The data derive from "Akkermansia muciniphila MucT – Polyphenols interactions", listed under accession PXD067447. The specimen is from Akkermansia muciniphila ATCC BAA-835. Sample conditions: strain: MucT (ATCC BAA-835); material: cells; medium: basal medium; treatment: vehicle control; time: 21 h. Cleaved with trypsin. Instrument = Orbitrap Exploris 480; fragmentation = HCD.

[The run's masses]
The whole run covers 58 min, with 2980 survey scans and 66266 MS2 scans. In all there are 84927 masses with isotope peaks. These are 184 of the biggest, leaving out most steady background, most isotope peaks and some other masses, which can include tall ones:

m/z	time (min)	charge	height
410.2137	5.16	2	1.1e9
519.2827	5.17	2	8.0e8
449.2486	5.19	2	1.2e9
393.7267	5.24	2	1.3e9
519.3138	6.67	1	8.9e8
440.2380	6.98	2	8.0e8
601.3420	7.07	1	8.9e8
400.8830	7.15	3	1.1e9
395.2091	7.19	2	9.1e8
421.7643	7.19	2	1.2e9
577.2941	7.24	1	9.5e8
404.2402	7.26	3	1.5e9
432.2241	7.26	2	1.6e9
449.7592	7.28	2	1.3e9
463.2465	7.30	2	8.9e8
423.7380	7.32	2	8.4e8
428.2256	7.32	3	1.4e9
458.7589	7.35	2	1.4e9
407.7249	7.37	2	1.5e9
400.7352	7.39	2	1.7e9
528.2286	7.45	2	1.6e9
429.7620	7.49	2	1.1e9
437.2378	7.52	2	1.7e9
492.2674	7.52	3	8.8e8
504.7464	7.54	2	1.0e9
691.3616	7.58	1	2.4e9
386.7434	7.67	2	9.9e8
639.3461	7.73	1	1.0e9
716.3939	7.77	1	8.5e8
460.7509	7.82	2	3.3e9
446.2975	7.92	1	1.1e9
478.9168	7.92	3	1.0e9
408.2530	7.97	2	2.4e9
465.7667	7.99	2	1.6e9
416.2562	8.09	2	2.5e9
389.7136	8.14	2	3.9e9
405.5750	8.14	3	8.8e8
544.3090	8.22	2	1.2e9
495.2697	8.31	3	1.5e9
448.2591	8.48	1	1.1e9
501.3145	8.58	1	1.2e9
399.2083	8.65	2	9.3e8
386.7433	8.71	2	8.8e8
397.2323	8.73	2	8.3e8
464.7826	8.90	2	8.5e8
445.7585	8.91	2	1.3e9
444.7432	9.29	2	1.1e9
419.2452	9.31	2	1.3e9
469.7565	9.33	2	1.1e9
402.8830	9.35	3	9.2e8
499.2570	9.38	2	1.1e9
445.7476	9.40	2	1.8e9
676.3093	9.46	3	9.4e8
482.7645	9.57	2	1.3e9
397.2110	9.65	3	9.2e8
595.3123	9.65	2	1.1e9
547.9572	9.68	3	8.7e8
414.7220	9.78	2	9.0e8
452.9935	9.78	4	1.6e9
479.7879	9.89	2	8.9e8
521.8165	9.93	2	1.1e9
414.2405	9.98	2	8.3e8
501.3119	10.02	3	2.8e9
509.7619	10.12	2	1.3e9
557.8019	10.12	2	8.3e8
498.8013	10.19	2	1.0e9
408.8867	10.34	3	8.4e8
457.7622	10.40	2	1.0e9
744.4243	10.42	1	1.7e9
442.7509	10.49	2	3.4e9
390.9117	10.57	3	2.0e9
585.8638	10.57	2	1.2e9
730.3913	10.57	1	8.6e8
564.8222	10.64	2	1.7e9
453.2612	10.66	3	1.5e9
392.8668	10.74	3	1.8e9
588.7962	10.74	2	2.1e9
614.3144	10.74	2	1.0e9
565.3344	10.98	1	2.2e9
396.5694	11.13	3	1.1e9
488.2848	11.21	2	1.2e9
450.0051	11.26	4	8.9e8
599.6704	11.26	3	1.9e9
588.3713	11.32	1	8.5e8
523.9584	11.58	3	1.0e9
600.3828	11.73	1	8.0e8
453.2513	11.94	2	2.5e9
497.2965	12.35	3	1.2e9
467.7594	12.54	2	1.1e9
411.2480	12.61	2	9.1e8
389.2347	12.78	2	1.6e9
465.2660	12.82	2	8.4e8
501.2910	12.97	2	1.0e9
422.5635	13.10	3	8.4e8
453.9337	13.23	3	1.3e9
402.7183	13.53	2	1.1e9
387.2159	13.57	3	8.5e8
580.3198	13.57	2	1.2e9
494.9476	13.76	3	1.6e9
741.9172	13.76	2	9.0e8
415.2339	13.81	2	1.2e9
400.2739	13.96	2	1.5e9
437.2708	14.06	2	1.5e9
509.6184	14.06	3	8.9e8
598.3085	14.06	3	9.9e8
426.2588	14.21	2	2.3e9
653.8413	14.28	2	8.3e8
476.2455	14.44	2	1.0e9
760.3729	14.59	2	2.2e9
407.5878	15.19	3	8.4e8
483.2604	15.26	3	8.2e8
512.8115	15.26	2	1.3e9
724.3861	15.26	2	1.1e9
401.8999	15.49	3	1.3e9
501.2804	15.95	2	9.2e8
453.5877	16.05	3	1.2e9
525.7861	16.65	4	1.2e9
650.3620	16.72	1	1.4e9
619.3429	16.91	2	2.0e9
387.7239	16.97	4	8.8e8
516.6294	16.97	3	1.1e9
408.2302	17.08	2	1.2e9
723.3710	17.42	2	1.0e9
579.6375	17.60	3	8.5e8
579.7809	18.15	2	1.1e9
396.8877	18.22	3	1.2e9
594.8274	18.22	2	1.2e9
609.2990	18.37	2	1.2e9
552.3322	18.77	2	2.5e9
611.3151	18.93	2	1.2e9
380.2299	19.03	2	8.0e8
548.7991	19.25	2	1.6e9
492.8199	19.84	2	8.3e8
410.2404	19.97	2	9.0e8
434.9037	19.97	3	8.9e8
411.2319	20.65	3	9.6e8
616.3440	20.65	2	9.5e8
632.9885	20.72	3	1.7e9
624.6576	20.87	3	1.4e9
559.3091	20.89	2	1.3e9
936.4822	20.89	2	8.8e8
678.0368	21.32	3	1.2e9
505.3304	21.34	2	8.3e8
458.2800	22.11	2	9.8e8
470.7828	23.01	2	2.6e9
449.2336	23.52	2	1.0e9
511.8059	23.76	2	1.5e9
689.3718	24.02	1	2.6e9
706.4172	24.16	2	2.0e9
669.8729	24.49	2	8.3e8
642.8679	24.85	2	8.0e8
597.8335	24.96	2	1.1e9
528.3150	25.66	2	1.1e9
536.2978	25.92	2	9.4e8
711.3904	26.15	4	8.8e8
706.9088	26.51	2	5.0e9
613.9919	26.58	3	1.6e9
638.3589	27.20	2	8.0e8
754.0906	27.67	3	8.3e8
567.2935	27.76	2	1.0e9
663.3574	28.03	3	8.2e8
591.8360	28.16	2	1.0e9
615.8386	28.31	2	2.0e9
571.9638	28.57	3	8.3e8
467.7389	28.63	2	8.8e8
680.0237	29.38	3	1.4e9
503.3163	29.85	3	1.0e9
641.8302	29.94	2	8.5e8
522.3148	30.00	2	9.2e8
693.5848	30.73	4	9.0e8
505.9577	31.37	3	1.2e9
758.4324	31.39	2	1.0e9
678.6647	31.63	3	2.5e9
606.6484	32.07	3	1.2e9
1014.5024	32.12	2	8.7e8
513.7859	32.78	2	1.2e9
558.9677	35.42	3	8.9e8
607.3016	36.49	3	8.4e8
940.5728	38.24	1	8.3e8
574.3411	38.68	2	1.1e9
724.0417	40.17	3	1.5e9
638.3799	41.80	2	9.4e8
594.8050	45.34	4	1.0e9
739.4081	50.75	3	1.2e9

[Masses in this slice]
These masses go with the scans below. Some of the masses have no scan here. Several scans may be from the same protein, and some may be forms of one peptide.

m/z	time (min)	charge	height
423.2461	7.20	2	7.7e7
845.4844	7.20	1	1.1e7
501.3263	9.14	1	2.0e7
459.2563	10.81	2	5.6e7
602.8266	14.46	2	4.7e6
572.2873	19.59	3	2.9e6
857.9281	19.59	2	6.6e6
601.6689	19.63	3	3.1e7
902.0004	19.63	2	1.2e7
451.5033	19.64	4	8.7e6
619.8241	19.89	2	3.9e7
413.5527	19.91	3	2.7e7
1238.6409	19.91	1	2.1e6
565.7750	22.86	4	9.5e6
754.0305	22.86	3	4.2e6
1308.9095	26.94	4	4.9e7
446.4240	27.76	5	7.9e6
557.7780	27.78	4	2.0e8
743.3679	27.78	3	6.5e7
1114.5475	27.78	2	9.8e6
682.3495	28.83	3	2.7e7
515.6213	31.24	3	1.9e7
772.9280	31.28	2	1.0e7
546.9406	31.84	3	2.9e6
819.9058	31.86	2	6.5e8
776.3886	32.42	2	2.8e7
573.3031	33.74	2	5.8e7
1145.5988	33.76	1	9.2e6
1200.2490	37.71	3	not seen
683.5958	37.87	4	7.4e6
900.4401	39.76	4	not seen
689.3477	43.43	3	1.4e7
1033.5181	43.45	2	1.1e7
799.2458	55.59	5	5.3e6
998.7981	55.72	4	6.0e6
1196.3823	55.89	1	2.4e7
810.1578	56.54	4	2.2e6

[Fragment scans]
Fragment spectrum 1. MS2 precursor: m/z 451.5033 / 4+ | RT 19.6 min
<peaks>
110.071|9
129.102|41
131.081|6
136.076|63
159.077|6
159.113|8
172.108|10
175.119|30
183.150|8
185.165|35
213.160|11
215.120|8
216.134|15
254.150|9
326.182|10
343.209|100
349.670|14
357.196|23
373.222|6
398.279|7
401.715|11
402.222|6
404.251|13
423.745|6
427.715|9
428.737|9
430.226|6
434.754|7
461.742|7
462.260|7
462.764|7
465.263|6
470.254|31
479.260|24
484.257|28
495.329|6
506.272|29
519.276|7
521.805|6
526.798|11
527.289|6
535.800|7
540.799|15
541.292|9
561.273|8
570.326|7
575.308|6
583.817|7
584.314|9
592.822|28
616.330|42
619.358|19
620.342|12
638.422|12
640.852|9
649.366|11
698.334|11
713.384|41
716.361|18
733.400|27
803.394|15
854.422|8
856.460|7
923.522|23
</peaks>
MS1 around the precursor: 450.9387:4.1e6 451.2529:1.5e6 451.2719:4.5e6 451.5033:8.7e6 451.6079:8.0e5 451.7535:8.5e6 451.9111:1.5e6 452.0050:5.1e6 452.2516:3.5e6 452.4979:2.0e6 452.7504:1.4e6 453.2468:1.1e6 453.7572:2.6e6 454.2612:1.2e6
Match: RLKDSAGQTLNLYPAR
Match probability: 0.90
Fragment annotation: {"y3": 343.209, "imm(Y)": 136.076, "b9-H2O 2+": 470.254, "y1": 175.119, "y4": 506.272, "b11 2+": 592.822, "y6": 733.400, "b9 2+": 479.260, "y5": 619.358, "b12 2+": 649.366, "b10-H2O 2+": 526.798, "y3 2+": 172.108, "y3-NH3": 326.182, "b12-NH3 2+": 640.852, "b11-NH3 2+": 584.314, "b8 2+": 428.737, "b10 2+": 535.800, "b11-H2O 2+": 583.817, "b8": 856.460, "internal SA": 159.077, "internal SA-CO": 131.081, "y7 2+": 423.745, "b10-NH3 2+": 527.289, "y8-H2O 2+": 465.263}
Likely interfering peptide: LVSKPLPPDLGSK, charge 3, m/z 450.94; its peaks: b2 213.160, y4 404.251, y5 519.276, y6 616.330, b6 638.422, y7 713.384, y9 923.522

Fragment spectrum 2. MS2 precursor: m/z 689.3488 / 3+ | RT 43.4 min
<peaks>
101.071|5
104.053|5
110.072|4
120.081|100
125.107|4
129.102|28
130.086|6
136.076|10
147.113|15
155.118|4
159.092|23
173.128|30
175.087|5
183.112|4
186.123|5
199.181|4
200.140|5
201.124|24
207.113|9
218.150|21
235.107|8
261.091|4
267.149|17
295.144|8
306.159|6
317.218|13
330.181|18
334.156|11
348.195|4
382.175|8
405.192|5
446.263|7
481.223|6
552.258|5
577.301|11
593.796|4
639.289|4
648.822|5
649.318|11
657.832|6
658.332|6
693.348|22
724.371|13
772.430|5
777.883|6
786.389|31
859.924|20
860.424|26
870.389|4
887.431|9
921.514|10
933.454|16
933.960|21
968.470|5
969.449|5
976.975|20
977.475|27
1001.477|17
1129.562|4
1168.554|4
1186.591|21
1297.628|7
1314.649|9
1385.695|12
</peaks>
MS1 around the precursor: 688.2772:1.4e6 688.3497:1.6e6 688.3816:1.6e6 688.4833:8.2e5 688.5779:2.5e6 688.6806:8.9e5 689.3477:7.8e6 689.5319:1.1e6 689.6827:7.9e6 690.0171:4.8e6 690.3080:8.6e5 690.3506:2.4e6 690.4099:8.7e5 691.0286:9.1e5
Match: LSFFWAQGKNYFMEVAK
Match probability: 0.99
Fragment annotation: {"imm(F)": 120.081, "y13 2+": 786.389, "a2": 173.128, "y1-H2O": 129.102, "y16 2+ iso1": 977.475, "y14 2+ iso1": 860.424, "b2": 201.124, "imm(W)": 159.092, "y12 2+": 693.348, "y2": 218.150, "y15 2+ iso1": 933.960, "y10": 1186.591, "y14 2+": 859.924, "y16 2+": 976.975, "b3-H2O": 330.181, "y8": 1001.477, "internal FF-CO": 267.149, "y15 2+": 933.454, "y1": 147.113, "y3": 317.218, "y6": 724.371, "y12": 1385.695, "y5": 577.301, "y11-NH3 2+": 649.318, "internal FW": 334.156, "imm(Y)": 136.076, "internal SF-CO": 207.113, "y11": 1314.649, "y7": 887.431, "internal SF": 235.107, "internal FF": 295.144, "internal SFF": 382.175, "y4": 446.263, "y11-NH3": 1297.628, "y13-NH3 2+": 777.883, "y11 2+ iso1": 658.332, "y1-NH3": 130.086, "internal FW-CO": 306.159, "internal FFW": 481.223, "y11 2+": 657.832, "y16-NH3 2+": 968.470, "y11-H2O 2+": 648.822, "internal GK": 186.123, "imm(M)": 104.053, "internal FWA": 405.192, "internal FFWA": 552.258, "y2-H2O": 200.140, "imm(Q)": 101.071, "b2-H2O": 183.112, "y9": 1129.562, "b3": 348.195, "internal ME": 261.091, "y10 2+": 593.796}

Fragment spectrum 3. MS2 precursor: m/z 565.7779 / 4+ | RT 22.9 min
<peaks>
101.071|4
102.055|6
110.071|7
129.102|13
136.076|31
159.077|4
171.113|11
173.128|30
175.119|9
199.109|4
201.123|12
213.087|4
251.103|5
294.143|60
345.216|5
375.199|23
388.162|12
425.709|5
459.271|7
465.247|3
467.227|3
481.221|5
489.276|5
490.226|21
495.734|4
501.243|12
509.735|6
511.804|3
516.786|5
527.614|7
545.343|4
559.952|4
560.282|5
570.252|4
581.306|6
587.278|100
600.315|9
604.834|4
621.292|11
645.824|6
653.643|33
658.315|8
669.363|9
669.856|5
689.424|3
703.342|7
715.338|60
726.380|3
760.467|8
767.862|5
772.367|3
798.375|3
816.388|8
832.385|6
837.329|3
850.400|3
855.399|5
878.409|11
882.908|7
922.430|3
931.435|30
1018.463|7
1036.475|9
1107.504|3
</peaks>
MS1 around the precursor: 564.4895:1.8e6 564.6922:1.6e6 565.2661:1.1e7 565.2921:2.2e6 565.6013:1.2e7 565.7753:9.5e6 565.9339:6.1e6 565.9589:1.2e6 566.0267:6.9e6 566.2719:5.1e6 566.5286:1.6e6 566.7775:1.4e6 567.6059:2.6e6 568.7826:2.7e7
Match: TVTPPTEEDEEDLDKVRMR
Match probability: 0.99
Fragment annotation: {"y16 3+": 653.643, "a2": 173.128, "y15 2+": 931.435, "b2": 201.123, "y15 3+": 621.292, "y1": 175.119, "y11 2+": 703.342, "y7 2+": 459.271, "y14 2+": 882.908, "y13 2+": 832.385, "imm(E)": 102.055, "y10 2+": 645.824, "y9 2+": 581.306, "y5 2+": 345.216, "y8 2+": 516.786, "y12 2+": 767.862, "y15-H2O 2+": 922.430, "y5": 689.424}
Likely interfering peptide: SYHLVDYTGAPDAER, charge 3, m/z 565.27; its peaks: b2 251.103, y3 375.199, b3 388.162, y4 490.226, b4 501.243, y5 587.278, b5 600.315, y6 658.315, b6 715.338, y8 816.388, b7 878.409, b9 1036.475, b10 1107.504

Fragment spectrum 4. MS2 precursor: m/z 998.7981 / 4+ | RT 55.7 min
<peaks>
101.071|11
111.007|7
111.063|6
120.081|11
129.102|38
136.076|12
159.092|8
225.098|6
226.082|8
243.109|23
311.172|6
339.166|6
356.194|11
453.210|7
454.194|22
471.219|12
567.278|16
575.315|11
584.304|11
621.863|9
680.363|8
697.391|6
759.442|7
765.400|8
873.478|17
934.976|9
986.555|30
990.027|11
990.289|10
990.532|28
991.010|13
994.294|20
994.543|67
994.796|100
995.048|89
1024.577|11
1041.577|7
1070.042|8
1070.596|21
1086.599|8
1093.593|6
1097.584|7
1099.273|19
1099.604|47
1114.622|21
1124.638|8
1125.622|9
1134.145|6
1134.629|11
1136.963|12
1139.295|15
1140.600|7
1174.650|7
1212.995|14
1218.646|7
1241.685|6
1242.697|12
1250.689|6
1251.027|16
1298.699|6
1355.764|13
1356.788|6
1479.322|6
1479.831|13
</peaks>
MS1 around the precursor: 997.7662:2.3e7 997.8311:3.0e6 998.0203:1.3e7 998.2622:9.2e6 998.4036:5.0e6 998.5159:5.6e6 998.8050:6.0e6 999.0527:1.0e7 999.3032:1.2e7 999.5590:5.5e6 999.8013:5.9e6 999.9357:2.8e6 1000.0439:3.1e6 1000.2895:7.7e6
Match: QNIDLISSANKVLDDVKDNAAVEIAIKQLNALTQQAK
Match probability: 0.90
Fragment annotation: {"p-NH3 4+ iso1": 994.796, "p-NH3 4+ iso2": 995.048, "p-NH3 4+": 994.543, "y31 3+ iso1": 1099.604, "y1-H2O": 129.102, "y9": 986.555, "b2": 243.109, "b4-NH3": 454.194, "y10": 1114.622, "p-H2O 4+": 994.294, "y31 3+": 1099.273, "y8": 873.478, "y35 3+ iso1": 1251.027, "b5-NH3": 567.278, "y34 3+": 1212.995, "y32 3+": 1136.963, "b4": 471.219, "b5": 584.304, "a1": 101.071, "b3": 356.194, "y5": 575.315, "y11 2+": 621.863, "y21-NH3 2+": 1125.622, "b2-NH3": 226.082, "b6-NH3": 680.363, "b4-H2O": 453.210, "y33 3+": 1174.650, "y7": 759.442, "y10-NH3": 1097.584, "b3-NH3": 339.166, "y24 2+": 1298.699, "y35 3+": 1250.689, "b6": 697.391, "b2-H2O": 225.098, "y21 2+": 1134.145}

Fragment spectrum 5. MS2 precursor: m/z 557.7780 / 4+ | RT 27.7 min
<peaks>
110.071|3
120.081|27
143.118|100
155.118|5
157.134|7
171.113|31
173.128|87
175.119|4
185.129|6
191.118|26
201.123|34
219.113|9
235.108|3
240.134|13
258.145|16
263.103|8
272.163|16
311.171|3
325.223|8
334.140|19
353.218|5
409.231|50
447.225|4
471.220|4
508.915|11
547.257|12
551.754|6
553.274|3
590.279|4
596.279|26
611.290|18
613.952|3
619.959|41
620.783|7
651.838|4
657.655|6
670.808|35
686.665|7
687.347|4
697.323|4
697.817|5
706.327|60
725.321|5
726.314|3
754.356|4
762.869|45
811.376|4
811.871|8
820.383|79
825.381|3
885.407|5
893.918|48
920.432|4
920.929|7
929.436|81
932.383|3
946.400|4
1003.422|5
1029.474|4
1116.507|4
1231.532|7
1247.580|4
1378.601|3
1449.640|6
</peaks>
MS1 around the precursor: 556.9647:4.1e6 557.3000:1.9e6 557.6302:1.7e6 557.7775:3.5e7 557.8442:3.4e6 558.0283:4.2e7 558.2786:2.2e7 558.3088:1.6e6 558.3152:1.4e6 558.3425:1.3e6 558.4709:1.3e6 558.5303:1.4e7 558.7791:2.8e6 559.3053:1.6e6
Match: GLSIAFDLATHRGYDSDHPR
Match probability: 0.99
Fragment annotation: {"a2": 143.118, "internal LS-CO": 173.128, "y16 2+": 929.436, "y14 2+": 820.383, "y12 2+": 706.327, "y3": 409.231, "y15 2+": 893.918, "y13 2+": 762.869, "y16 3+": 619.959, "y11 2+": 670.808, "internal LS": 201.123, "b2": 171.113, "imm(F)": 120.081, "y15 3+": 596.279, "internal AF-CO": 191.118, "internal AFD": 334.140, "y5": 611.290, "b3": 258.145, "b3-H2O": 240.134, "y14 3+": 547.257, "y13 3+": 508.915, "internal AF": 219.113, "y14-NH3 2+": 811.871, "internal FD": 263.103, "y16-NH3 2+": 920.929, "y18 3+": 686.665, "internal IA-CO": 157.134, "internal IA": 185.129, "y9 2+": 551.754, "y17 3+": 657.655, "y15-NH3 2+": 885.407, "y12-NH3 2+": 697.817, "b4-H2O": 353.218, "y14-H2O 2+": 811.376, "y12-H2O 2+": 697.323, "y1": 175.119, "y16-H2O 2+": 920.432, "y8": 946.400, "y13-NH3 2+": 754.356, "y12 3+": 471.220, "internal IAFD": 447.225, "p-H2O 4+": 553.274, "y6": 726.314, "internal FD-CO": 235.108, "imm(H)": 110.071}

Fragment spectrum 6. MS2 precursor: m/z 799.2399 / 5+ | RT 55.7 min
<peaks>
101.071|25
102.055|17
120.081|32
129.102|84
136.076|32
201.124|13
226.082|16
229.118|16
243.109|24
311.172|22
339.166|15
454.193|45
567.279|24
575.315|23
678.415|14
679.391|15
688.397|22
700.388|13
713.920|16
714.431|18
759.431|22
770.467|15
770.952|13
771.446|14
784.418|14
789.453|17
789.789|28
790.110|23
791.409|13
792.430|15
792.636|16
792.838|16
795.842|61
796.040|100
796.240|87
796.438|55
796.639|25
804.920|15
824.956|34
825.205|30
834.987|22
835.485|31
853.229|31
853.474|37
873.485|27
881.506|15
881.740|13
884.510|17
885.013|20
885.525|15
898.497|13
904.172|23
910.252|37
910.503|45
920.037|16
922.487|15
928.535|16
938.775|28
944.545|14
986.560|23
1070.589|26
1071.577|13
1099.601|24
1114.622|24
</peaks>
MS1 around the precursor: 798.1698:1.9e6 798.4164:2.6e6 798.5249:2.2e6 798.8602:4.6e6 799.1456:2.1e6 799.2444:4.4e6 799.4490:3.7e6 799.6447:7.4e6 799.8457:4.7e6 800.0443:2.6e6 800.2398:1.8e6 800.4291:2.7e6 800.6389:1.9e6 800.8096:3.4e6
The same neutral mass as scan 4, at another charge and at about the same time. Shared peaks include that scan's b2, y5, y7, y8, y9 and y10.
Match: QNIDLISSANKVLDDVKDNAAVEIAIKQLNALTQQAK
Match probability: 0.90
Fragment annotation: {"p-NH3 5+ iso1": 796.040, "p-NH3 5+ iso2": 796.240, "y1-H2O": 129.102, "p-NH3 5+": 795.842, "p-NH3 5+ iso3": 796.438, "b4-NH3": 454.193, "y15 2+ iso1": 835.485, "y22 3+ iso1": 789.789, "y8": 873.485, "a1": 101.071, "b5-NH3": 567.279, "b2": 243.109, "y10": 1114.622, "y9": 986.560, "y5": 575.315, "y15 2+": 834.987, "y7": 759.431, "y6": 688.397, "y16 2+ iso1": 885.013, "y22 3+": 789.453, "imm(E)": 102.055, "y16 2+": 884.510, "y13 2+": 713.920, "y17 2+": 920.037, "b2-NH3": 226.082, "y14 2+": 770.467, "b3-NH3": 339.166, "b15-H2O 2+": 804.920, "b7": 784.418, "y2-NH3": 201.124}

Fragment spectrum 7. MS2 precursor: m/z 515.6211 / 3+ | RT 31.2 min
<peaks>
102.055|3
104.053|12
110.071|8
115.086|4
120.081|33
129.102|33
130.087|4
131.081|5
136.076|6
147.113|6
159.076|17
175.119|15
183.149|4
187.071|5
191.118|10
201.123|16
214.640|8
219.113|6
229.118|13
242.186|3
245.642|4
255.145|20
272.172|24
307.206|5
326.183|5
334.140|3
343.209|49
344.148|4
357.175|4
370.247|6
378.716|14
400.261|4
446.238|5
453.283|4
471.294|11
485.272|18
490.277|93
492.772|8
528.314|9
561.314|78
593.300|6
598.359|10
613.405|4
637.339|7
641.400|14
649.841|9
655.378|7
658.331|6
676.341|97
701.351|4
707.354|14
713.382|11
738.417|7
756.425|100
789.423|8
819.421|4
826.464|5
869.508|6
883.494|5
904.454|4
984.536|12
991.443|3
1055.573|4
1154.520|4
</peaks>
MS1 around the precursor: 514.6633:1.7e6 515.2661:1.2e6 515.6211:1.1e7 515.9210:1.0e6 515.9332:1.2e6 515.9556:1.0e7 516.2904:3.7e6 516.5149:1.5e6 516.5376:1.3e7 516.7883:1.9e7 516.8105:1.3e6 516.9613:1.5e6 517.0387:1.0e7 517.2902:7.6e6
Match: TGIKAGIDIDAFAPR
Match probability: 0.99
Fragment annotation: {"b8": 756.425, "y6": 676.341, "y4": 490.277, "y5": 561.314, "y3": 343.209, "imm(F)": 120.081, "y2": 272.172, "y2-NH3": 255.145, "b2": 159.076, "internal ID-CO": 201.123, "y1": 175.119, "b8 2+": 378.716, "b7": 641.400, "internal ID": 229.118, "b10": 984.536, "b5": 471.294, "internal AF-CO": 191.118, "b6": 528.314, "y7": 789.423, "b10 2+": 492.772, "b8-H2O": 738.417, "b13 2+": 637.339, "internal AF": 219.113, "y6-H2O": 658.331, "internal GIKA": 370.247, "b9": 869.508, "y3-NH3": 326.183, "a2": 131.081, "internal DA": 187.071, "b11": 1055.573, "y4 2+": 245.642, "y8": 904.454, "internal DID": 344.148, "b5-H2O": 453.283, "internal AGID": 357.175, "a7": 613.405, "internal DAF": 334.140, "internal IK": 242.186}

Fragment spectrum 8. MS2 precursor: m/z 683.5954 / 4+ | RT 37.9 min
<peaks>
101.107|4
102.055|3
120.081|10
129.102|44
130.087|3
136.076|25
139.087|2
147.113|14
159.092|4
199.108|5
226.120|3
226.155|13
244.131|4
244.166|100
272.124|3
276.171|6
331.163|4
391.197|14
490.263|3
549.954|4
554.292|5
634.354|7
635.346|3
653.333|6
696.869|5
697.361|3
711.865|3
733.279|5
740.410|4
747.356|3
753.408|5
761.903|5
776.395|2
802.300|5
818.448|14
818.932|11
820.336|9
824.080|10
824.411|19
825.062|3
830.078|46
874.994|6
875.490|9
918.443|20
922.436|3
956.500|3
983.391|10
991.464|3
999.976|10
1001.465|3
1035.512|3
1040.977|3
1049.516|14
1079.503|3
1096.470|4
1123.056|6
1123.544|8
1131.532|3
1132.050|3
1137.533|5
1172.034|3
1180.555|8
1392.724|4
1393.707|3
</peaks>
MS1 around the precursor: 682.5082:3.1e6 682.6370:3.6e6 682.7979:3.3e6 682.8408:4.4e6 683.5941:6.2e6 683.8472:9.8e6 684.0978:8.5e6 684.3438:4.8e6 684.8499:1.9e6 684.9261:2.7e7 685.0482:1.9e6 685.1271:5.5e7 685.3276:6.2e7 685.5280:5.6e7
Match: KSDGTEDSYILQRINDYVFKDPK
Match probability: 0.99
Fragment annotation: {"y2": 244.166, "b21 3+": 830.078, "y1-H2O": 129.102, "imm(Y)": 136.076, "b16 2+": 918.443, "internal FKD": 391.197, "y1": 147.113, "b18 2+": 1049.516, "y13 2+": 818.448, "y2-H2O": 226.155, "b9": 983.391, "imm(F)": 120.081, "b17 2+": 999.976, "y14 2+ iso1": 875.490, "b8": 820.336, "y5": 634.354, "b19 2+": 1123.056, "y14 2+": 874.994, "internal FK": 276.171, "b2-NH3": 199.108, "y12 2+": 761.903, "a1": 101.107, "internal KD": 244.131, "b3": 331.163, "b10": 1096.470, "internal VFKD": 490.263, "imm(E)": 102.055, "y1-NH3": 130.087, "b13 2+": 747.356, "b17-NH3 2+": 991.464, "b18-NH3 2+": 1040.977}

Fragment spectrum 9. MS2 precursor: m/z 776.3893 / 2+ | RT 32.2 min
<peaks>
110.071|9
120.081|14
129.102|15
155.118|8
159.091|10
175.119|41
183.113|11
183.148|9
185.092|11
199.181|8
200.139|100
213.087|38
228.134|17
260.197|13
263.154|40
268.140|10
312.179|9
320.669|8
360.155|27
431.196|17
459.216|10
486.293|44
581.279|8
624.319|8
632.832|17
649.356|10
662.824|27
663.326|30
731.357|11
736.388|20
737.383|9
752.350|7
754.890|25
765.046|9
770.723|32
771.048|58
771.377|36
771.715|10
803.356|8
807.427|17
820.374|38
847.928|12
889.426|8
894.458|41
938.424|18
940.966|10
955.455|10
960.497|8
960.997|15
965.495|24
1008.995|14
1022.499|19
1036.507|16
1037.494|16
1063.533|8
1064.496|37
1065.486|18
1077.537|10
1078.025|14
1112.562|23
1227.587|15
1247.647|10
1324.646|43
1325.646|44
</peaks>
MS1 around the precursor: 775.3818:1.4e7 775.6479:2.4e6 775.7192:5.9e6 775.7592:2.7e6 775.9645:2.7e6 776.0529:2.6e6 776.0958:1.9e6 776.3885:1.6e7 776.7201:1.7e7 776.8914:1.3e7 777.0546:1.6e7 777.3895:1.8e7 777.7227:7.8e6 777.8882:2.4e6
Match: NIPDFASASYPEIK
Match probability: 0.99
Fragment annotation: {"a2": 200.139, "y4": 486.293, "y12 iso1": 1325.646, "y12": 1324.646, "y8": 894.458, "y12 2+ iso1": 663.326, "y12 2+": 662.824, "internal PDF": 360.155, "y9": 965.495, "y10": 1112.562, "y6": 736.388, "internal PDFA": 431.196, "y7": 807.427, "b2": 228.134, "y1-H2O": 129.102, "y11": 1227.587, "imm(F)": 120.081, "y2": 260.197, "y5": 649.356}

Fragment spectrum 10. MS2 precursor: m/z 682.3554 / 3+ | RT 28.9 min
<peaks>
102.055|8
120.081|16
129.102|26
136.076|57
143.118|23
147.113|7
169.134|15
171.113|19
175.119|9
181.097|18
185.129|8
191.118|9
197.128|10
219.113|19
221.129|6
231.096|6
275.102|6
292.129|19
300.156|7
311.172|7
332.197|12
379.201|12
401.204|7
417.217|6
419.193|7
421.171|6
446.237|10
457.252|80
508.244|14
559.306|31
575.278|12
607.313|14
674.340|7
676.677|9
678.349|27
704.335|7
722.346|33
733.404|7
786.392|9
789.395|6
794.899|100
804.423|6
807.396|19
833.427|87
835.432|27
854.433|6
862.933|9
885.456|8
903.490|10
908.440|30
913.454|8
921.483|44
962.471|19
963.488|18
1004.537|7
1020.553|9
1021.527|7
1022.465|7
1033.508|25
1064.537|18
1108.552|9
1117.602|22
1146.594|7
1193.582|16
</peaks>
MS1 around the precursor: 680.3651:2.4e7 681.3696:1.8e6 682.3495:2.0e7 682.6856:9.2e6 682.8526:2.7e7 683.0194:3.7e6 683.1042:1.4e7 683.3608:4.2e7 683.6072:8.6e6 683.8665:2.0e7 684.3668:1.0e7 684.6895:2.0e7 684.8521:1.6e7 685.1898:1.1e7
Match: NRFNRLMEVAELDPQGR
Match probability: 0.60
Fragment annotation: {"b13 2+": 794.899, "y4": 457.252, "imm(F)": 120.081, "b10-H2O 2+": 607.313, "p-NH3 3+": 676.677, "y1": 175.119, "b13-NH3 2+": 786.392, "y8": 885.456, "imm(E)": 102.055, "internal EVA": 300.156}
Likely interfering peptide: YQEAAKLVTPNKNYSITEAVETMK, charge 4, m/z 682.85; its peaks: y1 147.113, b2 292.129, y3 379.201, b3 421.171, y4 508.244, y6 678.349, b7 804.423, y7 807.396, b8 903.490, y8 908.440, b9 1004.537, y9 1021.527, y10 1108.552

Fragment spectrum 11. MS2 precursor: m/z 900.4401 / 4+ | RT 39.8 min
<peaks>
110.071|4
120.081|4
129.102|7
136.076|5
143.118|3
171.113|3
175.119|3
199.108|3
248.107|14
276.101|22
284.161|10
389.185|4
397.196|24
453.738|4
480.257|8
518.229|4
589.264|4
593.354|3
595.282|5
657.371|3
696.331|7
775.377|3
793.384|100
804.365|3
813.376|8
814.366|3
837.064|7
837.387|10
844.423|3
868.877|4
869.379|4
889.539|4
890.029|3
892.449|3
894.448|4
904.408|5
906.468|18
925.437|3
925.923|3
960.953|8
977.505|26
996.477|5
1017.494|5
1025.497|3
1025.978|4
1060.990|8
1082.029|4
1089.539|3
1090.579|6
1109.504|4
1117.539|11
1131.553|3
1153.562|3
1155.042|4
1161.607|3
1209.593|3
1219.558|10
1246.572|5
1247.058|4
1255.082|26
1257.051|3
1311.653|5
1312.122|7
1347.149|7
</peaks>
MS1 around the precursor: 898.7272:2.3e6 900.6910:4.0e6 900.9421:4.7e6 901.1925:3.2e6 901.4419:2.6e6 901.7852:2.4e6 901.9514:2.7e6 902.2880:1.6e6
Match: TC[Propionamide]IEALAAACGHTQSLHTNSLDEAIALPTDFSAR
Match probability: 0.40
Fragment annotation: {"y7": 793.384, "b24 2+": 1255.082, "y9": 977.505, "y7 2+": 397.196, "b2": 276.101, "y8": 906.468, "a2": 248.107, "b23 2+": 1219.558, "b23 3+": 813.376, "y4": 480.257, "y6": 696.331, "b26 2+": 1347.149, "b24-NH3 2+": 1246.572, "y5": 595.282, "imm(F)": 120.081, "b3": 389.185, "y8 2+": 453.738, "b22 2+": 1155.042, "imm(H)": 110.071, "b4": 518.229, "b5": 589.264, "internal PT-CO": 171.113, "y1": 175.119, "b8": 844.423, "y7-H2O": 775.377, "internal PT": 199.108}

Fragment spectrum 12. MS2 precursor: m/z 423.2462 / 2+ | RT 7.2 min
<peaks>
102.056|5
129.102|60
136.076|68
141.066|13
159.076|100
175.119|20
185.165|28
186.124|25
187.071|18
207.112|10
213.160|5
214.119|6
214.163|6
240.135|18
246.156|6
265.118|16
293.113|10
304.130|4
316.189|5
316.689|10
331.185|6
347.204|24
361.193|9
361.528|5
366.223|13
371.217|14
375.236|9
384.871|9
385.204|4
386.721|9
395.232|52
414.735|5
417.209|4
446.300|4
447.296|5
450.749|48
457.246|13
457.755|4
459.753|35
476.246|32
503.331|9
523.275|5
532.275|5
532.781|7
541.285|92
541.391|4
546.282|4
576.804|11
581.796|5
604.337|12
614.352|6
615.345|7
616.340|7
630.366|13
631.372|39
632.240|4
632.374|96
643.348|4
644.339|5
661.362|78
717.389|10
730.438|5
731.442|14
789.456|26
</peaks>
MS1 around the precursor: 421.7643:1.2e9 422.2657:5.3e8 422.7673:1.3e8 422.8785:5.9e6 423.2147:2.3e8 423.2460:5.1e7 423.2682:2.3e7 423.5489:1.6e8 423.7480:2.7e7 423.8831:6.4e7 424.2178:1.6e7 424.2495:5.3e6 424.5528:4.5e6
Match: NVEKVTR
Match probability: 0.95
Fragment annotation: {"y5": 632.374, "a2": 186.124, "y1": 175.119, "y6": 731.442, "y6 2+": 366.223, "y5 2+": 316.689, "y4": 503.331, "y3": 375.236, "y5-NH3": 615.345, "b2": 214.119, "p-NH3 2+": 414.735, "imm(E)": 102.056}
Likely interfering peptide: QAARDAYEKGKETAR, charge 4, m/z 424.22; its peaks: y2 246.156, y3 347.204, y4 476.246, y6 661.362, y7 789.456

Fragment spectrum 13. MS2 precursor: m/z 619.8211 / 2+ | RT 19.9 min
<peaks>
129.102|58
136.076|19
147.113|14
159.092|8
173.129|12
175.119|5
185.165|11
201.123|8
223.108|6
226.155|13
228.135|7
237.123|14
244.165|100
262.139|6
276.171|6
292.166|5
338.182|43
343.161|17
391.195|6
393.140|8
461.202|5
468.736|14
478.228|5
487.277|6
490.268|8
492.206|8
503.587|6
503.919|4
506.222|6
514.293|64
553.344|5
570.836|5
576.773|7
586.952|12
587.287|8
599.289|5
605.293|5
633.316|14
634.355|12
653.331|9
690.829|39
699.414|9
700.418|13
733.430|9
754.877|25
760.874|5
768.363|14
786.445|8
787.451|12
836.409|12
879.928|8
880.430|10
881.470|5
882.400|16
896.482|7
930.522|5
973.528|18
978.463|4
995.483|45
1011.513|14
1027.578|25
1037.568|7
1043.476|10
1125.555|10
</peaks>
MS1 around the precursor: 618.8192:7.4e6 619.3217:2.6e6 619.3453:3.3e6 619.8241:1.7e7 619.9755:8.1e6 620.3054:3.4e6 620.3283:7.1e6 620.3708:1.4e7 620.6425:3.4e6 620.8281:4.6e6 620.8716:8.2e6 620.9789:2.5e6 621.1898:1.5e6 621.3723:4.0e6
Against scan 8, this peptide measures about 1492.72 Da lighter. Recurring here: scan 8's y1, y2 and y5.
Match: INDYVFKDPK
Match probability: 0.90
Fragment annotation: {"y2": 244.165, "y1-H2O": 129.102, "b8": 995.483, "imm(Y)": 136.076, "b3": 343.161, "y8": 1011.513, "y1": 147.113, "y2-H2O": 226.155, "y5": 634.355, "y9": 1125.555, "y6": 733.430, "internal VFKD": 490.268, "b5-H2O": 587.287, "internal NDY": 393.140, "internal NDYV": 492.206, "b2": 228.135, "y7": 896.482, "b4": 506.222, "internal FKD": 391.195, "a4": 478.228, "b5": 605.293, "b8-NH3": 978.463}

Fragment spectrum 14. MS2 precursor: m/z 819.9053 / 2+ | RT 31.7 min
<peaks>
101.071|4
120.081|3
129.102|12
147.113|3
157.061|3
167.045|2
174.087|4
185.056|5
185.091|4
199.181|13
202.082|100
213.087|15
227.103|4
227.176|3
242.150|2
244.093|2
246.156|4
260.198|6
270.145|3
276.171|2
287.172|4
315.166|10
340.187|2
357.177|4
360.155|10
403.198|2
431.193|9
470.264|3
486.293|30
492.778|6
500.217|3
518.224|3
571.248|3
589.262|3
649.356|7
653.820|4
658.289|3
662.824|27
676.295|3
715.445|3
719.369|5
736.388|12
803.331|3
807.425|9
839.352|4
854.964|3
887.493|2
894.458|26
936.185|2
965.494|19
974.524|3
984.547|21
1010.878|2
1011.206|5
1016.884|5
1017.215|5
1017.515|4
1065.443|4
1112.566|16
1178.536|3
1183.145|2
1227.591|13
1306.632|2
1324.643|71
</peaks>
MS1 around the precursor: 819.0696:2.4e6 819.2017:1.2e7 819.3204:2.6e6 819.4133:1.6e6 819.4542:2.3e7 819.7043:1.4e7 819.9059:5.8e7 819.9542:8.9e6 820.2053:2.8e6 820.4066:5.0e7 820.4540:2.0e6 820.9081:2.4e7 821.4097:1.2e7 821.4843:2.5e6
Against scan 9, the neutral mass is about 87.03 Da heavier. Recurring here: that scan's y6, y7, y8, y9, y10, y11, y12 and y12 2+. Moved by the same mass: that scan's b2 to 315.166 (b3 here).
Match: SNIPDFASASYPEIK
Match probability: 0.99
Fragment annotation: {"b2": 202.082, "y12": 1324.643, "y4": 486.293, "y12 2+": 662.824, "y8": 894.458, "y9": 965.494, "y10": 1112.566, "internal PD": 213.087, "y11": 1227.591, "y6": 736.388, "y1-H2O": 129.102, "b3": 315.166, "internal PDF": 360.155, "y7": 807.425, "internal PDFA": 431.193, "y5": 649.356, "y2": 260.198, "b2-NH3": 185.056, "y13 2+": 719.369, "y12-H2O 2+": 653.820, "a2": 174.087, "internal PE": 227.103, "a3": 287.172, "internal PD-CO": 185.091, "imm(F)": 120.081, "internal PDFAS": 518.224, "y1": 147.113, "internal PDFASA": 589.262, "y12-H2O": 1306.632, "internal PEI": 340.187}
Likely interfering peptide: IIQDLQAKIDGNKESLFTFKPGDVKLEAR, charge 4, m/z 819.20; its peaks: b2 227.176, y2 246.156, b4 470.264, y6 715.445, y8 887.493, y9 984.547

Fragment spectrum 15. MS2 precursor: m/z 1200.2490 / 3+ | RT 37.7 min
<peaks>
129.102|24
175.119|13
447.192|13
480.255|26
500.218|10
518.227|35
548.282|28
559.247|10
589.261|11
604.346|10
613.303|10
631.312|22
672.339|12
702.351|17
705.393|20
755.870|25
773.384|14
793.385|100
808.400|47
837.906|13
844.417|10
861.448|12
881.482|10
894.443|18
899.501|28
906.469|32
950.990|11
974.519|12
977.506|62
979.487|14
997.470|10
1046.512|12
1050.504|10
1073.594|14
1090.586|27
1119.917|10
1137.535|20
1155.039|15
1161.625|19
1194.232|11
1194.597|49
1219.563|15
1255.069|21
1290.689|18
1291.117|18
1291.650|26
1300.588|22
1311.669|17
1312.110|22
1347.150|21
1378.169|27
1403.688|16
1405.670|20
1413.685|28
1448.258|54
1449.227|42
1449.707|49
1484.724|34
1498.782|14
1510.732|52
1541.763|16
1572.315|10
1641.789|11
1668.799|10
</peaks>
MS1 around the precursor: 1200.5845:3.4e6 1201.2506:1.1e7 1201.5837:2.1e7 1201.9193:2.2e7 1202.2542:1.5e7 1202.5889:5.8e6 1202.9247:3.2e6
Match: TCIEALAAAC[Propionamide]GHTQSLHTNSLDEAIALPTDFSAR
Match probability: 0.85
Fragment annotation: {"y7": 793.385, "y9": 977.506, "b5": 518.227, "y28 2+": 1484.724, "y8": 906.469, "y26 2+": 1413.685, "y25 2+": 1378.169, "y10": 1090.586, "y4": 480.255, "b6": 631.312, "b26 2+": 1347.150, "b24 2+": 1255.069, "y13": 1405.670, "y11": 1161.625, "y24 2+": 1291.117, "y12": 1290.689, "b7": 702.351, "b27 2+": 1403.688, "b23 2+": 1219.563, "b22 2+": 1155.039, "b8": 773.384, "y18 2+": 979.487, "b4": 447.192, "y1": 175.119, "p-H2O 3+": 1194.232, "b16": 1641.789, "b19 2+": 997.470, "b32-NH3 2+": 1668.799, "b9": 844.417, "b5-H2O": 500.218, "b6-H2O": 613.303}

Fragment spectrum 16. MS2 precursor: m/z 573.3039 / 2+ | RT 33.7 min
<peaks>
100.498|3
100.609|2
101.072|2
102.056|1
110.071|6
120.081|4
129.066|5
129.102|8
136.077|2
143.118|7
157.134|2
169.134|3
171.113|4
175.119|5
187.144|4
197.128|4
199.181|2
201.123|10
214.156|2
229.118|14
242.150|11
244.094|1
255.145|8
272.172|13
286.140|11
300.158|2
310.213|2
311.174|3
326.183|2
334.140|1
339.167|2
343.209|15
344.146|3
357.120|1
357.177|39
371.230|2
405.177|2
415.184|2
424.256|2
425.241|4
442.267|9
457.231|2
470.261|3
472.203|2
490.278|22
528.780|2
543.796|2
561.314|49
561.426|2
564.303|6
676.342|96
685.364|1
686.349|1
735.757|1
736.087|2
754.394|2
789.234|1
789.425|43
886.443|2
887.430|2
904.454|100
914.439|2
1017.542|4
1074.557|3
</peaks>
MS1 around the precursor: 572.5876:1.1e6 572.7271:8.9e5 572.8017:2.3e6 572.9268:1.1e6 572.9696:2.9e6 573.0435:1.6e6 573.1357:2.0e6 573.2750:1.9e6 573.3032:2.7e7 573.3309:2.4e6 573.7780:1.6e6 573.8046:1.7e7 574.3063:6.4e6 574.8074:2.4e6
Against scan 7, this peptide measures about 399.25 Da lighter. Shared peaks include scan 7's y1, y2, y3, y4, y5, y6, y7 and y8. Moved by the same mass: that scan's b6 to 129.066 (b2 here), b7 to 242.150 (b3 here), b8 to 357.177 (b4 here), b9 to 470.261 (b5 here).
Match: AGIDIDAFAPR
Match probability: 0.99
Fragment annotation: {"y8": 904.454, "y6": 676.342, "y5": 561.314, "y7": 789.425, "b4": 357.177, "y4": 490.278, "y3": 343.209, "internal ID": 229.118, "y2": 272.172, "internal GID": 286.140, "b3": 242.150, "internal ID-CO": 201.123, "a5": 442.267, "y2-NH3": 255.145, "internal GI-CO": 143.118, "y1": 175.119, "b2": 129.066, "internal GI": 171.113, "imm(F)": 120.081, "y9": 1017.542, "b5": 470.261, "y10": 1074.557, "internal DID": 344.146, "y3-NH3": 326.183, "internal IDA": 300.158, "a3": 214.156, "a2": 101.072, "internal DIDA": 415.184, "y8-H2O": 886.443, "b4-H2O": 339.167, "internal DAFA": 405.177, "y8-NH3": 887.430, "y10-H2O 2+": 528.780, "internal IDID": 457.231, "internal DAF": 334.140}

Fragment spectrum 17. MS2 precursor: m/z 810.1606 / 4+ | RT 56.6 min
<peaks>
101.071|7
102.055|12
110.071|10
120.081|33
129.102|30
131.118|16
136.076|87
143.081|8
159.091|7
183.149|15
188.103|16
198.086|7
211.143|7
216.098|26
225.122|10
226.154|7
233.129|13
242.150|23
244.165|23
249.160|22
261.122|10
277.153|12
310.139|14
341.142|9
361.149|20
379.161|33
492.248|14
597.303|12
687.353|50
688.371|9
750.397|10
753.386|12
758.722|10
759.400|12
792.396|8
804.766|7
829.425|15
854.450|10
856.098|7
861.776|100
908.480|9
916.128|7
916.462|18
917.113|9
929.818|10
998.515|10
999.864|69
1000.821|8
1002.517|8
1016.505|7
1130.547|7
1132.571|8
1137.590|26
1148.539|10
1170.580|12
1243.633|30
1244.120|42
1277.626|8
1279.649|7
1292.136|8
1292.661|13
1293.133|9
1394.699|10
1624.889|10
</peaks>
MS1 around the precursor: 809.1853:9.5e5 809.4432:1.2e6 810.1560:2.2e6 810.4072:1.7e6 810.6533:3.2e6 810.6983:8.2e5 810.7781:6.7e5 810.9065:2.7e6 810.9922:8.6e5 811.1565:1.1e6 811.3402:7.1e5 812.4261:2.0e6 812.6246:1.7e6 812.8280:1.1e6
Match: NTYIYPPDPSMRIIADIFEFTSKYMPK
Match probability: 0.99
Fragment annotation: {"y22 3+": 861.776, "imm(Y)": 136.076, "y11-NH3 2+": 687.353, "imm(F)": 120.081, "b3": 379.161, "y21 2+": 1243.633, "y1-H2O": 129.102, "b2": 216.098, "y19 2+": 1137.590, "y2": 244.165, "internal YI-CO": 249.160, "b3-H2O": 361.149, "y23 3+ iso1": 916.462, "y3 2+": 188.103, "y21 3+": 829.425, "b4": 492.248, "internal PPD": 310.139, "imm(E)": 102.055, "internal YI": 277.153, "y6": 753.386, "y7": 854.450, "b10": 1148.539, "y19 3+": 758.722, "y4-NH3 2+": 261.122, "y22 2+": 1292.136, "y10": 1277.626, "b2-H2O": 198.086, "y23 3+": 916.128, "y2-H2O": 226.154, "y9": 1130.547}

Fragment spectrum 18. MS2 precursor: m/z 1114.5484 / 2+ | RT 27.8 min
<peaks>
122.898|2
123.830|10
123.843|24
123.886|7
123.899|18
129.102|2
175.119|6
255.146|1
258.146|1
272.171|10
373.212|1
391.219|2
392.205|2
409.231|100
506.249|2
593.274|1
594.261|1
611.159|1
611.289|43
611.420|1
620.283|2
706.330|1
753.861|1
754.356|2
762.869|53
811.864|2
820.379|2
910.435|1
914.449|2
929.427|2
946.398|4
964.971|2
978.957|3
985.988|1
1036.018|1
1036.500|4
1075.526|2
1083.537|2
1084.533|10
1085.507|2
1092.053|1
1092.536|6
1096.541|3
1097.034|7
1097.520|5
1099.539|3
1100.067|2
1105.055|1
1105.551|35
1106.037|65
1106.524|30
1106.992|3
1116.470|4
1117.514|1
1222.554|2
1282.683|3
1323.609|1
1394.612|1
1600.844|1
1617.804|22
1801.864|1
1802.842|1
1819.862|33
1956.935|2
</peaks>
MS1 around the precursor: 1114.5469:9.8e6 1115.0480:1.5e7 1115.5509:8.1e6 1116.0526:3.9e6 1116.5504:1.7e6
The same neutral mass as scan 5, in a different charge state and at about the same time. Shared peaks include that scan's y1, y3, y5, y8, y12 2+, y13 2+, y14 2+ and y16 2+.
Match: GLSIAFDLATHRGYDSDHPR
Match probability: 0.99
Fragment annotation: {"y3": 409.231, "p-NH3 2+": 1106.037, "y13 2+": 762.869, "y5": 611.289, "p-H2O 2+": 1105.551, "b17": 1819.862, "b15": 1617.804, "y2": 272.171, "y1": 175.119, "y8": 946.398, "b18 2+": 978.957, "b12": 1282.683, "y14 2+": 820.379, "b18": 1956.935, "y3-NH3": 392.205, "y3-H2O": 391.219, "y14-NH3 2+": 811.864, "y13-NH3 2+": 754.356, "y16 2+": 929.427, "y10-NH3": 1222.554, "y10 2+": 620.283, "y4-H2O": 506.249, "y2-NH3": 255.146, "b17-NH3": 1802.842, "y12 2+": 706.330, "b3": 258.146, "y17 2+": 985.988, "y13-H2O 2+": 753.861, "y5-NH3": 594.261, "b17-H2O": 1801.864, "b17 2+": 910.435, "y5-H2O": 593.274, "y12-NH3": 1394.612}

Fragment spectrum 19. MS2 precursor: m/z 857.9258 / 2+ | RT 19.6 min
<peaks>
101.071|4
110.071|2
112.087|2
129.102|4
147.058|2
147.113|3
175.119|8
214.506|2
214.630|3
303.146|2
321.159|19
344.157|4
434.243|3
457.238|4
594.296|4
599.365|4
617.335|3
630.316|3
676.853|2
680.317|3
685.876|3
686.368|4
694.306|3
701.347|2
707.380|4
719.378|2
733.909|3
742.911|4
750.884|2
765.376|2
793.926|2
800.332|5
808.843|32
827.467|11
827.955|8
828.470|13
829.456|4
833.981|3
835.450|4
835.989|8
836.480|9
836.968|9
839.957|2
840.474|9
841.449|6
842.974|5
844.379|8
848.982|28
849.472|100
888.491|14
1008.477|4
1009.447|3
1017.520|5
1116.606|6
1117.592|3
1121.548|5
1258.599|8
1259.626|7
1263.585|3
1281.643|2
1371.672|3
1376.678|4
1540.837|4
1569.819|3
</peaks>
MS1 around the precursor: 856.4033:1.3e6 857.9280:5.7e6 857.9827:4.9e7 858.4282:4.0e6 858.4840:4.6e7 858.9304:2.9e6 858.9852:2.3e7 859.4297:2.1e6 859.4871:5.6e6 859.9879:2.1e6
Match: NTQLHLQDETTIC[Propionamide]K
Match probability: 0.90
Fragment annotation: {"y2": 321.159, "y10": 1258.599, "y9": 1121.548, "b6": 707.380, "imm(Q)": 101.071, "b3": 344.157, "y8": 1008.477, "b5": 594.296, "b12-H2O": 1376.678, "y1-H2O": 129.102, "b4": 457.238, "b7": 835.450, "b11-H2O": 1263.585, "y3": 434.243, "y11": 1371.672, "y1": 147.113, "imm(H)": 110.071, "y2-H2O": 303.146, "y6": 765.376}

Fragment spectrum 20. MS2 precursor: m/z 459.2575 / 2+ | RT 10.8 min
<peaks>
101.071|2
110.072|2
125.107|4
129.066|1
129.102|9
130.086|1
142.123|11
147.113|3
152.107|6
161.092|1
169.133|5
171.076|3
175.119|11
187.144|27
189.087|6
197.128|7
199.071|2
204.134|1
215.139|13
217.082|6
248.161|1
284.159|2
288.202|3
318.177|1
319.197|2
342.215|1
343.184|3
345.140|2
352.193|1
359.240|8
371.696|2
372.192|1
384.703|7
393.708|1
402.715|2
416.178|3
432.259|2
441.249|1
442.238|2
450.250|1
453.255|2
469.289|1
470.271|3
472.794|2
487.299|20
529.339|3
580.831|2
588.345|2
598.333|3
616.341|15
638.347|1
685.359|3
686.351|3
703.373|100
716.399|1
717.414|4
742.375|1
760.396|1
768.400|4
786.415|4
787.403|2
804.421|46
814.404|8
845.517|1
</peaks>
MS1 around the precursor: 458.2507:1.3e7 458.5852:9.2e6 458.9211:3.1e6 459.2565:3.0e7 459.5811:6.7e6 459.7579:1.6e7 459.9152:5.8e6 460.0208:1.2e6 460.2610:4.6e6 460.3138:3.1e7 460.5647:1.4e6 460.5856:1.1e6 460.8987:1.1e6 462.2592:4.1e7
Match: LTSEQAIR
Match probability: 0.99
Fragment annotation: {"y6": 703.373, "y7": 804.421, "a2": 187.144, "y4": 487.299, "y5": 616.341, "b2": 215.139, "y1": 175.119, "y3": 359.240, "b2-H2O": 197.128, "internal SE": 217.082, "internal TS": 189.087, "y7-H2O": 786.415, "y4-NH3": 470.271, "internal TS-H2O": 171.076, "y2": 288.202, "y6-NH3": 686.351, "y6-H2O": 685.359, "y6-H2O 2+": 343.184, "y5-H2O": 598.333, "internal SEQA": 416.178, "b3-H2O": 284.159, "internal SEQ": 345.140, "imm(Q)": 101.071, "internal SE-H2O": 199.071, "y7 2+": 402.715, "internal TS-CO": 161.092, "p-H2O 2+": 450.250, "y4-H2O": 469.289, "y3-NH3": 342.215, "y6 2+": 352.193, "y7-H2O 2+": 393.708}

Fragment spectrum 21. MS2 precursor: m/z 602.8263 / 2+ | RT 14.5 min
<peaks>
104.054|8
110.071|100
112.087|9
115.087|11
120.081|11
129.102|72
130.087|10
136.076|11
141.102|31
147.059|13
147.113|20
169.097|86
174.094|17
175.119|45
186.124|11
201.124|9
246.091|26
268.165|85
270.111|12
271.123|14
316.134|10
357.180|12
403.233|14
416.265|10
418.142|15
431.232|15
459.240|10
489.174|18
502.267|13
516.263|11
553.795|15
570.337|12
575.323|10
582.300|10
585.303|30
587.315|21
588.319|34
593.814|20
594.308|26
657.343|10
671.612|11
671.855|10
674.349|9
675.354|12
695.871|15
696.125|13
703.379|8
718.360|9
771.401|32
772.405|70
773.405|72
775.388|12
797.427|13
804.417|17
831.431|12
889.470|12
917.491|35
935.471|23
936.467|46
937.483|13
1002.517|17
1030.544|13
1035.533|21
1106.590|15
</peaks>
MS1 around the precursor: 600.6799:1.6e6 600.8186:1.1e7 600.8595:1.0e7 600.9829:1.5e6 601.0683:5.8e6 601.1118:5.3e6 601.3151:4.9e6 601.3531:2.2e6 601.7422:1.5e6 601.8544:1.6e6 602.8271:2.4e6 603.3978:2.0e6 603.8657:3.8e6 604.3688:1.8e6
Relative to scan 20, this peptide measures about 287.14 Da heavier. The peaks in common include that scan's y1, y6 and y7.
Match: MRLTSEQAIR
Match probability: 0.90
Fragment annotation: {"y1": 175.119, "y8": 917.491, "p-NH3 2+": 594.308, "p-H2O 2+": 593.814, "y7": 804.417, "b2-NH3": 271.123, "b9": 1030.544, "b6": 718.360, "imm(R-NH3)": 112.087, "imm(M)": 104.054, "y6": 703.379}

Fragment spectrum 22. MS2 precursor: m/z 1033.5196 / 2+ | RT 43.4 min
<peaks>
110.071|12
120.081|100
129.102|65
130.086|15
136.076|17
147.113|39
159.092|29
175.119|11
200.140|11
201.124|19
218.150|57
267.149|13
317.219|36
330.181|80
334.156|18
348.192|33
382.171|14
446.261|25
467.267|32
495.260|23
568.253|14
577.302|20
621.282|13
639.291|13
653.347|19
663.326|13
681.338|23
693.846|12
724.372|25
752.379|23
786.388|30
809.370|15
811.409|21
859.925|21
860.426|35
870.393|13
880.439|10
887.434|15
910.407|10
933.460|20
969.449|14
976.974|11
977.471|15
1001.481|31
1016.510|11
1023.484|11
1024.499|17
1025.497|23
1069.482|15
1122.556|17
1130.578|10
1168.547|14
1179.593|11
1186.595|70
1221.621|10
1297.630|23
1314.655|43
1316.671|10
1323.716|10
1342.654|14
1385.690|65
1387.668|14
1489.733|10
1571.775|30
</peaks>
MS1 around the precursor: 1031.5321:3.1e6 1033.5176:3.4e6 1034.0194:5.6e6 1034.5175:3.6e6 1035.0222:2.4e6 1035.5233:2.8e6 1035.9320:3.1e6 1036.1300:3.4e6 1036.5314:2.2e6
Same neutral mass as scan 2, in a different charge state and at about the same time. Recurring here: that scan's y8, y10, y11, y12, y13 2+, y14 2+, y15 2+ and y16 2+.
Match: LSFFWAQGKNYFMEVAK
Match probability: 0.99
Fragment annotation: {"imm(F)": 120.081, "b3-H2O": 330.181, "y10": 1186.595, "y1-H2O": 129.102, "y12": 1385.690, "y2": 218.150, "y11": 1314.655, "y1": 147.113, "y3": 317.219, "y14 2+ iso1": 860.426, "b3": 348.192, "a4": 467.267, "y8": 1001.481, "y13": 1571.775, "y13 2+": 786.388, "imm(W)": 159.092, "y6": 724.372, "y4": 446.261, "b4": 495.260, "b6": 752.379, "b5": 681.338, "y11-NH3": 1297.630, "y14 2+": 859.925, "y5": 577.302, "y15 2+": 933.460, "b2": 201.124, "a5": 653.347, "internal FW": 334.156, "imm(Y)": 136.076, "y16 2+ iso1": 977.471, "y7": 887.434, "y1-NH3": 130.086, "internal SFFW": 568.253, "b11": 1342.654, "b5-H2O": 663.326, "y2-H2O": 200.140, "y16 2+": 976.974, "b10": 1179.593, "b12": 1489.733, "b7": 880.439}

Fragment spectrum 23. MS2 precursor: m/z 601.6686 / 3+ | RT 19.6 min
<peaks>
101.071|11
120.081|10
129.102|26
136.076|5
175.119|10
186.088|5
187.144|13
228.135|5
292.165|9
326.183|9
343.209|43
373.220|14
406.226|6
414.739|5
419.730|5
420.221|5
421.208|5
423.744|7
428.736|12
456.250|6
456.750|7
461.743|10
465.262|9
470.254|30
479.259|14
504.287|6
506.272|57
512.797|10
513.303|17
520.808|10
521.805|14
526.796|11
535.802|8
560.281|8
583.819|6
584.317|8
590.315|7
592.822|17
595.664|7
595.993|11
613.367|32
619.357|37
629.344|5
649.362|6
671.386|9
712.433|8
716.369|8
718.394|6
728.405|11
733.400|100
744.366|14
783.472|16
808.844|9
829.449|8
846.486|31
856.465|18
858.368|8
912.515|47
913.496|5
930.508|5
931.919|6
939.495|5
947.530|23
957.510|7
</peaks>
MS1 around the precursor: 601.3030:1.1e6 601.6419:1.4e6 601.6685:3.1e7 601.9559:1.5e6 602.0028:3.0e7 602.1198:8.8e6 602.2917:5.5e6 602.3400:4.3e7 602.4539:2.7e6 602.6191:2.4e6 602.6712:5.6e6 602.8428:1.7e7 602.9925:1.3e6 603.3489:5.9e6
Same neutral mass as scan 1, in a different charge state and at about the same time. Shared peaks include scan 1's b11 2+, b12 2+, y1, y3, y4, y5, y6 and y7 2+.
Match: RLKDSAGQTLNLYPAR
Match probability: 0.99
Fragment annotation: {"y6": 733.400, "y4": 506.272, "y3": 343.209, "y5": 619.357, "y7": 846.486, "b9-H2O 2+": 470.254, "y8": 947.530, "b8": 856.465, "b11 2+": 592.822, "b9 2+": 479.259, "b8 2+": 428.736, "p-NH3 3+": 595.993, "b10-H2O 2+": 526.796, "imm(Q)": 101.071, "b7": 728.405, "y1": 175.119, "b5-NH3 2+": 292.165, "y3-NH3": 326.183, "b6": 671.386, "y8-H2O 2+": 465.262, "b10 2+": 535.802, "y6-NH3": 716.369, "y7-NH3": 829.449, "b11-H2O 2+ iso1": 584.317, "b9": 957.510, "y7 2+": 423.744, "p-H2O 3+": 595.664, "b12 2+": 649.362, "b11-H2O 2+": 583.819, "b8-NH3 2+": 420.221, "b8-H2O 2+": 419.730, "internal GQ": 186.088, "imm(Y)": 136.076, "y8-NH3": 930.508, "internal LN": 228.135, "b9-H2O": 939.495}
Likely interfering peptide: YKEAVPVLER, charge 2, m/z 602.34; its peaks: b3 421.208, y5 613.367, y6 712.433, y7 783.472, y8 912.515

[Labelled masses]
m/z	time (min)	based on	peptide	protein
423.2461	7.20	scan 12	NVEKVTR	Aminoglycoside phosphotransferase (B2UQ31)
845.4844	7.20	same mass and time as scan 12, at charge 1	NVEKVTR	Aminoglycoside phosphotransferase (B2UQ31)
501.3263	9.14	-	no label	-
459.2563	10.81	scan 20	LTSEQAIR	Uncharacterized protein (B2URF3)
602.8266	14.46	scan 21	MRLTSEQAIR	Uncharacterized protein (B2URF3)
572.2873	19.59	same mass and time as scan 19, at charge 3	NTQLHLQDETTIC[Propionamide]K	methylmalonyl-CoA mutase (B2UNS8)
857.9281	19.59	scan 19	NTQLHLQDETTIC[Propionamide]K	methylmalonyl-CoA mutase (B2UNS8)
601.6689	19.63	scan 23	RLKDSAGQTLNLYPAR	Aminoglycoside phosphotransferase (B2UQ31)
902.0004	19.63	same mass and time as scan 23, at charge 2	RLKDSAGQTLNLYPAR	Aminoglycoside phosphotransferase (B2UQ31)
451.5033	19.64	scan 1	RLKDSAGQTLNLYPAR	Aminoglycoside phosphotransferase (B2UQ31)
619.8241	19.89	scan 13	INDYVFKDPK	Aminoglycoside phosphotransferase (B2UQ31)
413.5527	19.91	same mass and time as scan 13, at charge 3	INDYVFKDPK	Aminoglycoside phosphotransferase (B2UQ31)
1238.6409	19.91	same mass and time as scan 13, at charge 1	INDYVFKDPK	Aminoglycoside phosphotransferase (B2UQ31)
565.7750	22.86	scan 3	TVTPPTEEDEEDLDKVRMR	Aminoglycoside phosphotransferase (B2UQ31)
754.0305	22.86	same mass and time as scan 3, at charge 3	TVTPPTEEDEEDLDKVRMR	Aminoglycoside phosphotransferase (B2UQ31)
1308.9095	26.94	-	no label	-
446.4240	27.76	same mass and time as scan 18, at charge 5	GLSIAFDLATHRGYDSDHPR	methylmalonyl-CoA mutase (B2UNS8)
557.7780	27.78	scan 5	GLSIAFDLATHRGYDSDHPR	methylmalonyl-CoA mutase (B2UNS8)
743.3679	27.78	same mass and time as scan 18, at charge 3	GLSIAFDLATHRGYDSDHPR	methylmalonyl-CoA mutase (B2UNS8)
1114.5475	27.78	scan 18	GLSIAFDLATHRGYDSDHPR	methylmalonyl-CoA mutase (B2UNS8)
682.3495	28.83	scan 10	NRFNRLMEVAELDPQGR (uncertain)	Aminoglycoside phosphotransferase (B2UQ31), if the peptide is right
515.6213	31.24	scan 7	TGIKAGIDIDAFAPR	methylmalonyl-CoA mutase (B2UNS8)
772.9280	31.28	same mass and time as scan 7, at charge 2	TGIKAGIDIDAFAPR	methylmalonyl-CoA mutase (B2UNS8)
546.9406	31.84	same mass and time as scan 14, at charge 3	SNIPDFASASYPEIK	methylmalonyl-CoA mutase (B2UNS8)
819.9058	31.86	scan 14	SNIPDFASASYPEIK	methylmalonyl-CoA mutase (B2UNS8)
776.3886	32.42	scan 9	NIPDFASASYPEIK	methylmalonyl-CoA mutase (B2UNS8)
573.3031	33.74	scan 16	AGIDIDAFAPR	methylmalonyl-CoA mutase (B2UNS8)
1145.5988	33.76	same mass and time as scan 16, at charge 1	AGIDIDAFAPR	methylmalonyl-CoA mutase (B2UNS8)
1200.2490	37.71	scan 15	TCIEALAAAC[Propionamide]GHTQSLHTNSLDEAIALPTDFSAR	methylmalonyl-CoA mutase (B2UNS8)
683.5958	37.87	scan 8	KSDGTEDSYILQRINDYVFKDPK	Aminoglycoside phosphotransferase (B2UQ31)
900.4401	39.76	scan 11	TC[Propionamide]IEALAAACGHTQSLHTNSLDEAIALPTDFSAR (only a guess)	methylmalonyl-CoA mutase (B2UNS8), if the peptide is right
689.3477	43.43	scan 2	LSFFWAQGKNYFMEVAK	methylmalonyl-CoA mutase (B2UNS8)
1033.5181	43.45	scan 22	LSFFWAQGKNYFMEVAK	methylmalonyl-CoA mutase (B2UNS8)
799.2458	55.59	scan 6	QNIDLISSANKVLDDVKDNAAVEIAIKQLNALTQQAK	Uncharacterized protein (B2URF3)
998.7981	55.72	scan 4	QNIDLISSANKVLDDVKDNAAVEIAIKQLNALTQQAK	Uncharacterized protein (B2URF3)
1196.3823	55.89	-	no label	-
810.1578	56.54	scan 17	NTYIYPPDPSMRIIADIFEFTSKYMPK	methylmalonyl-CoA mutase (B2UNS8)

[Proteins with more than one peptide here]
- Scans 1, 3, 8, 12, 13 and 23: 5 peptides of Aminoglycoside phosphotransferase (Amuc_0729, B2UQ31). These scans cover residues 52-74, 79-85, 94-109 and 271-289 of its 385 residues. Scan 10 may belong here too.
- Scans 2, 5, 7, 9, 14, 15, 16, 17, 18, 19 and 22: 9 peptides of methylmalonyl-CoA mutase (Amuc_1983, B2UNS8). These scans cover residues 2-16, 103-122, 199-225, 260-291, 339-372 and 376-389 of its 714 residues. Scan 11 may belong here too.
- Scans 4, 6, 20 and 21: 3 peptides of Uncharacterized protein (Amuc_1213, B2URF3). These scans cover residues 33-69 and 78-87 of its 147 residues.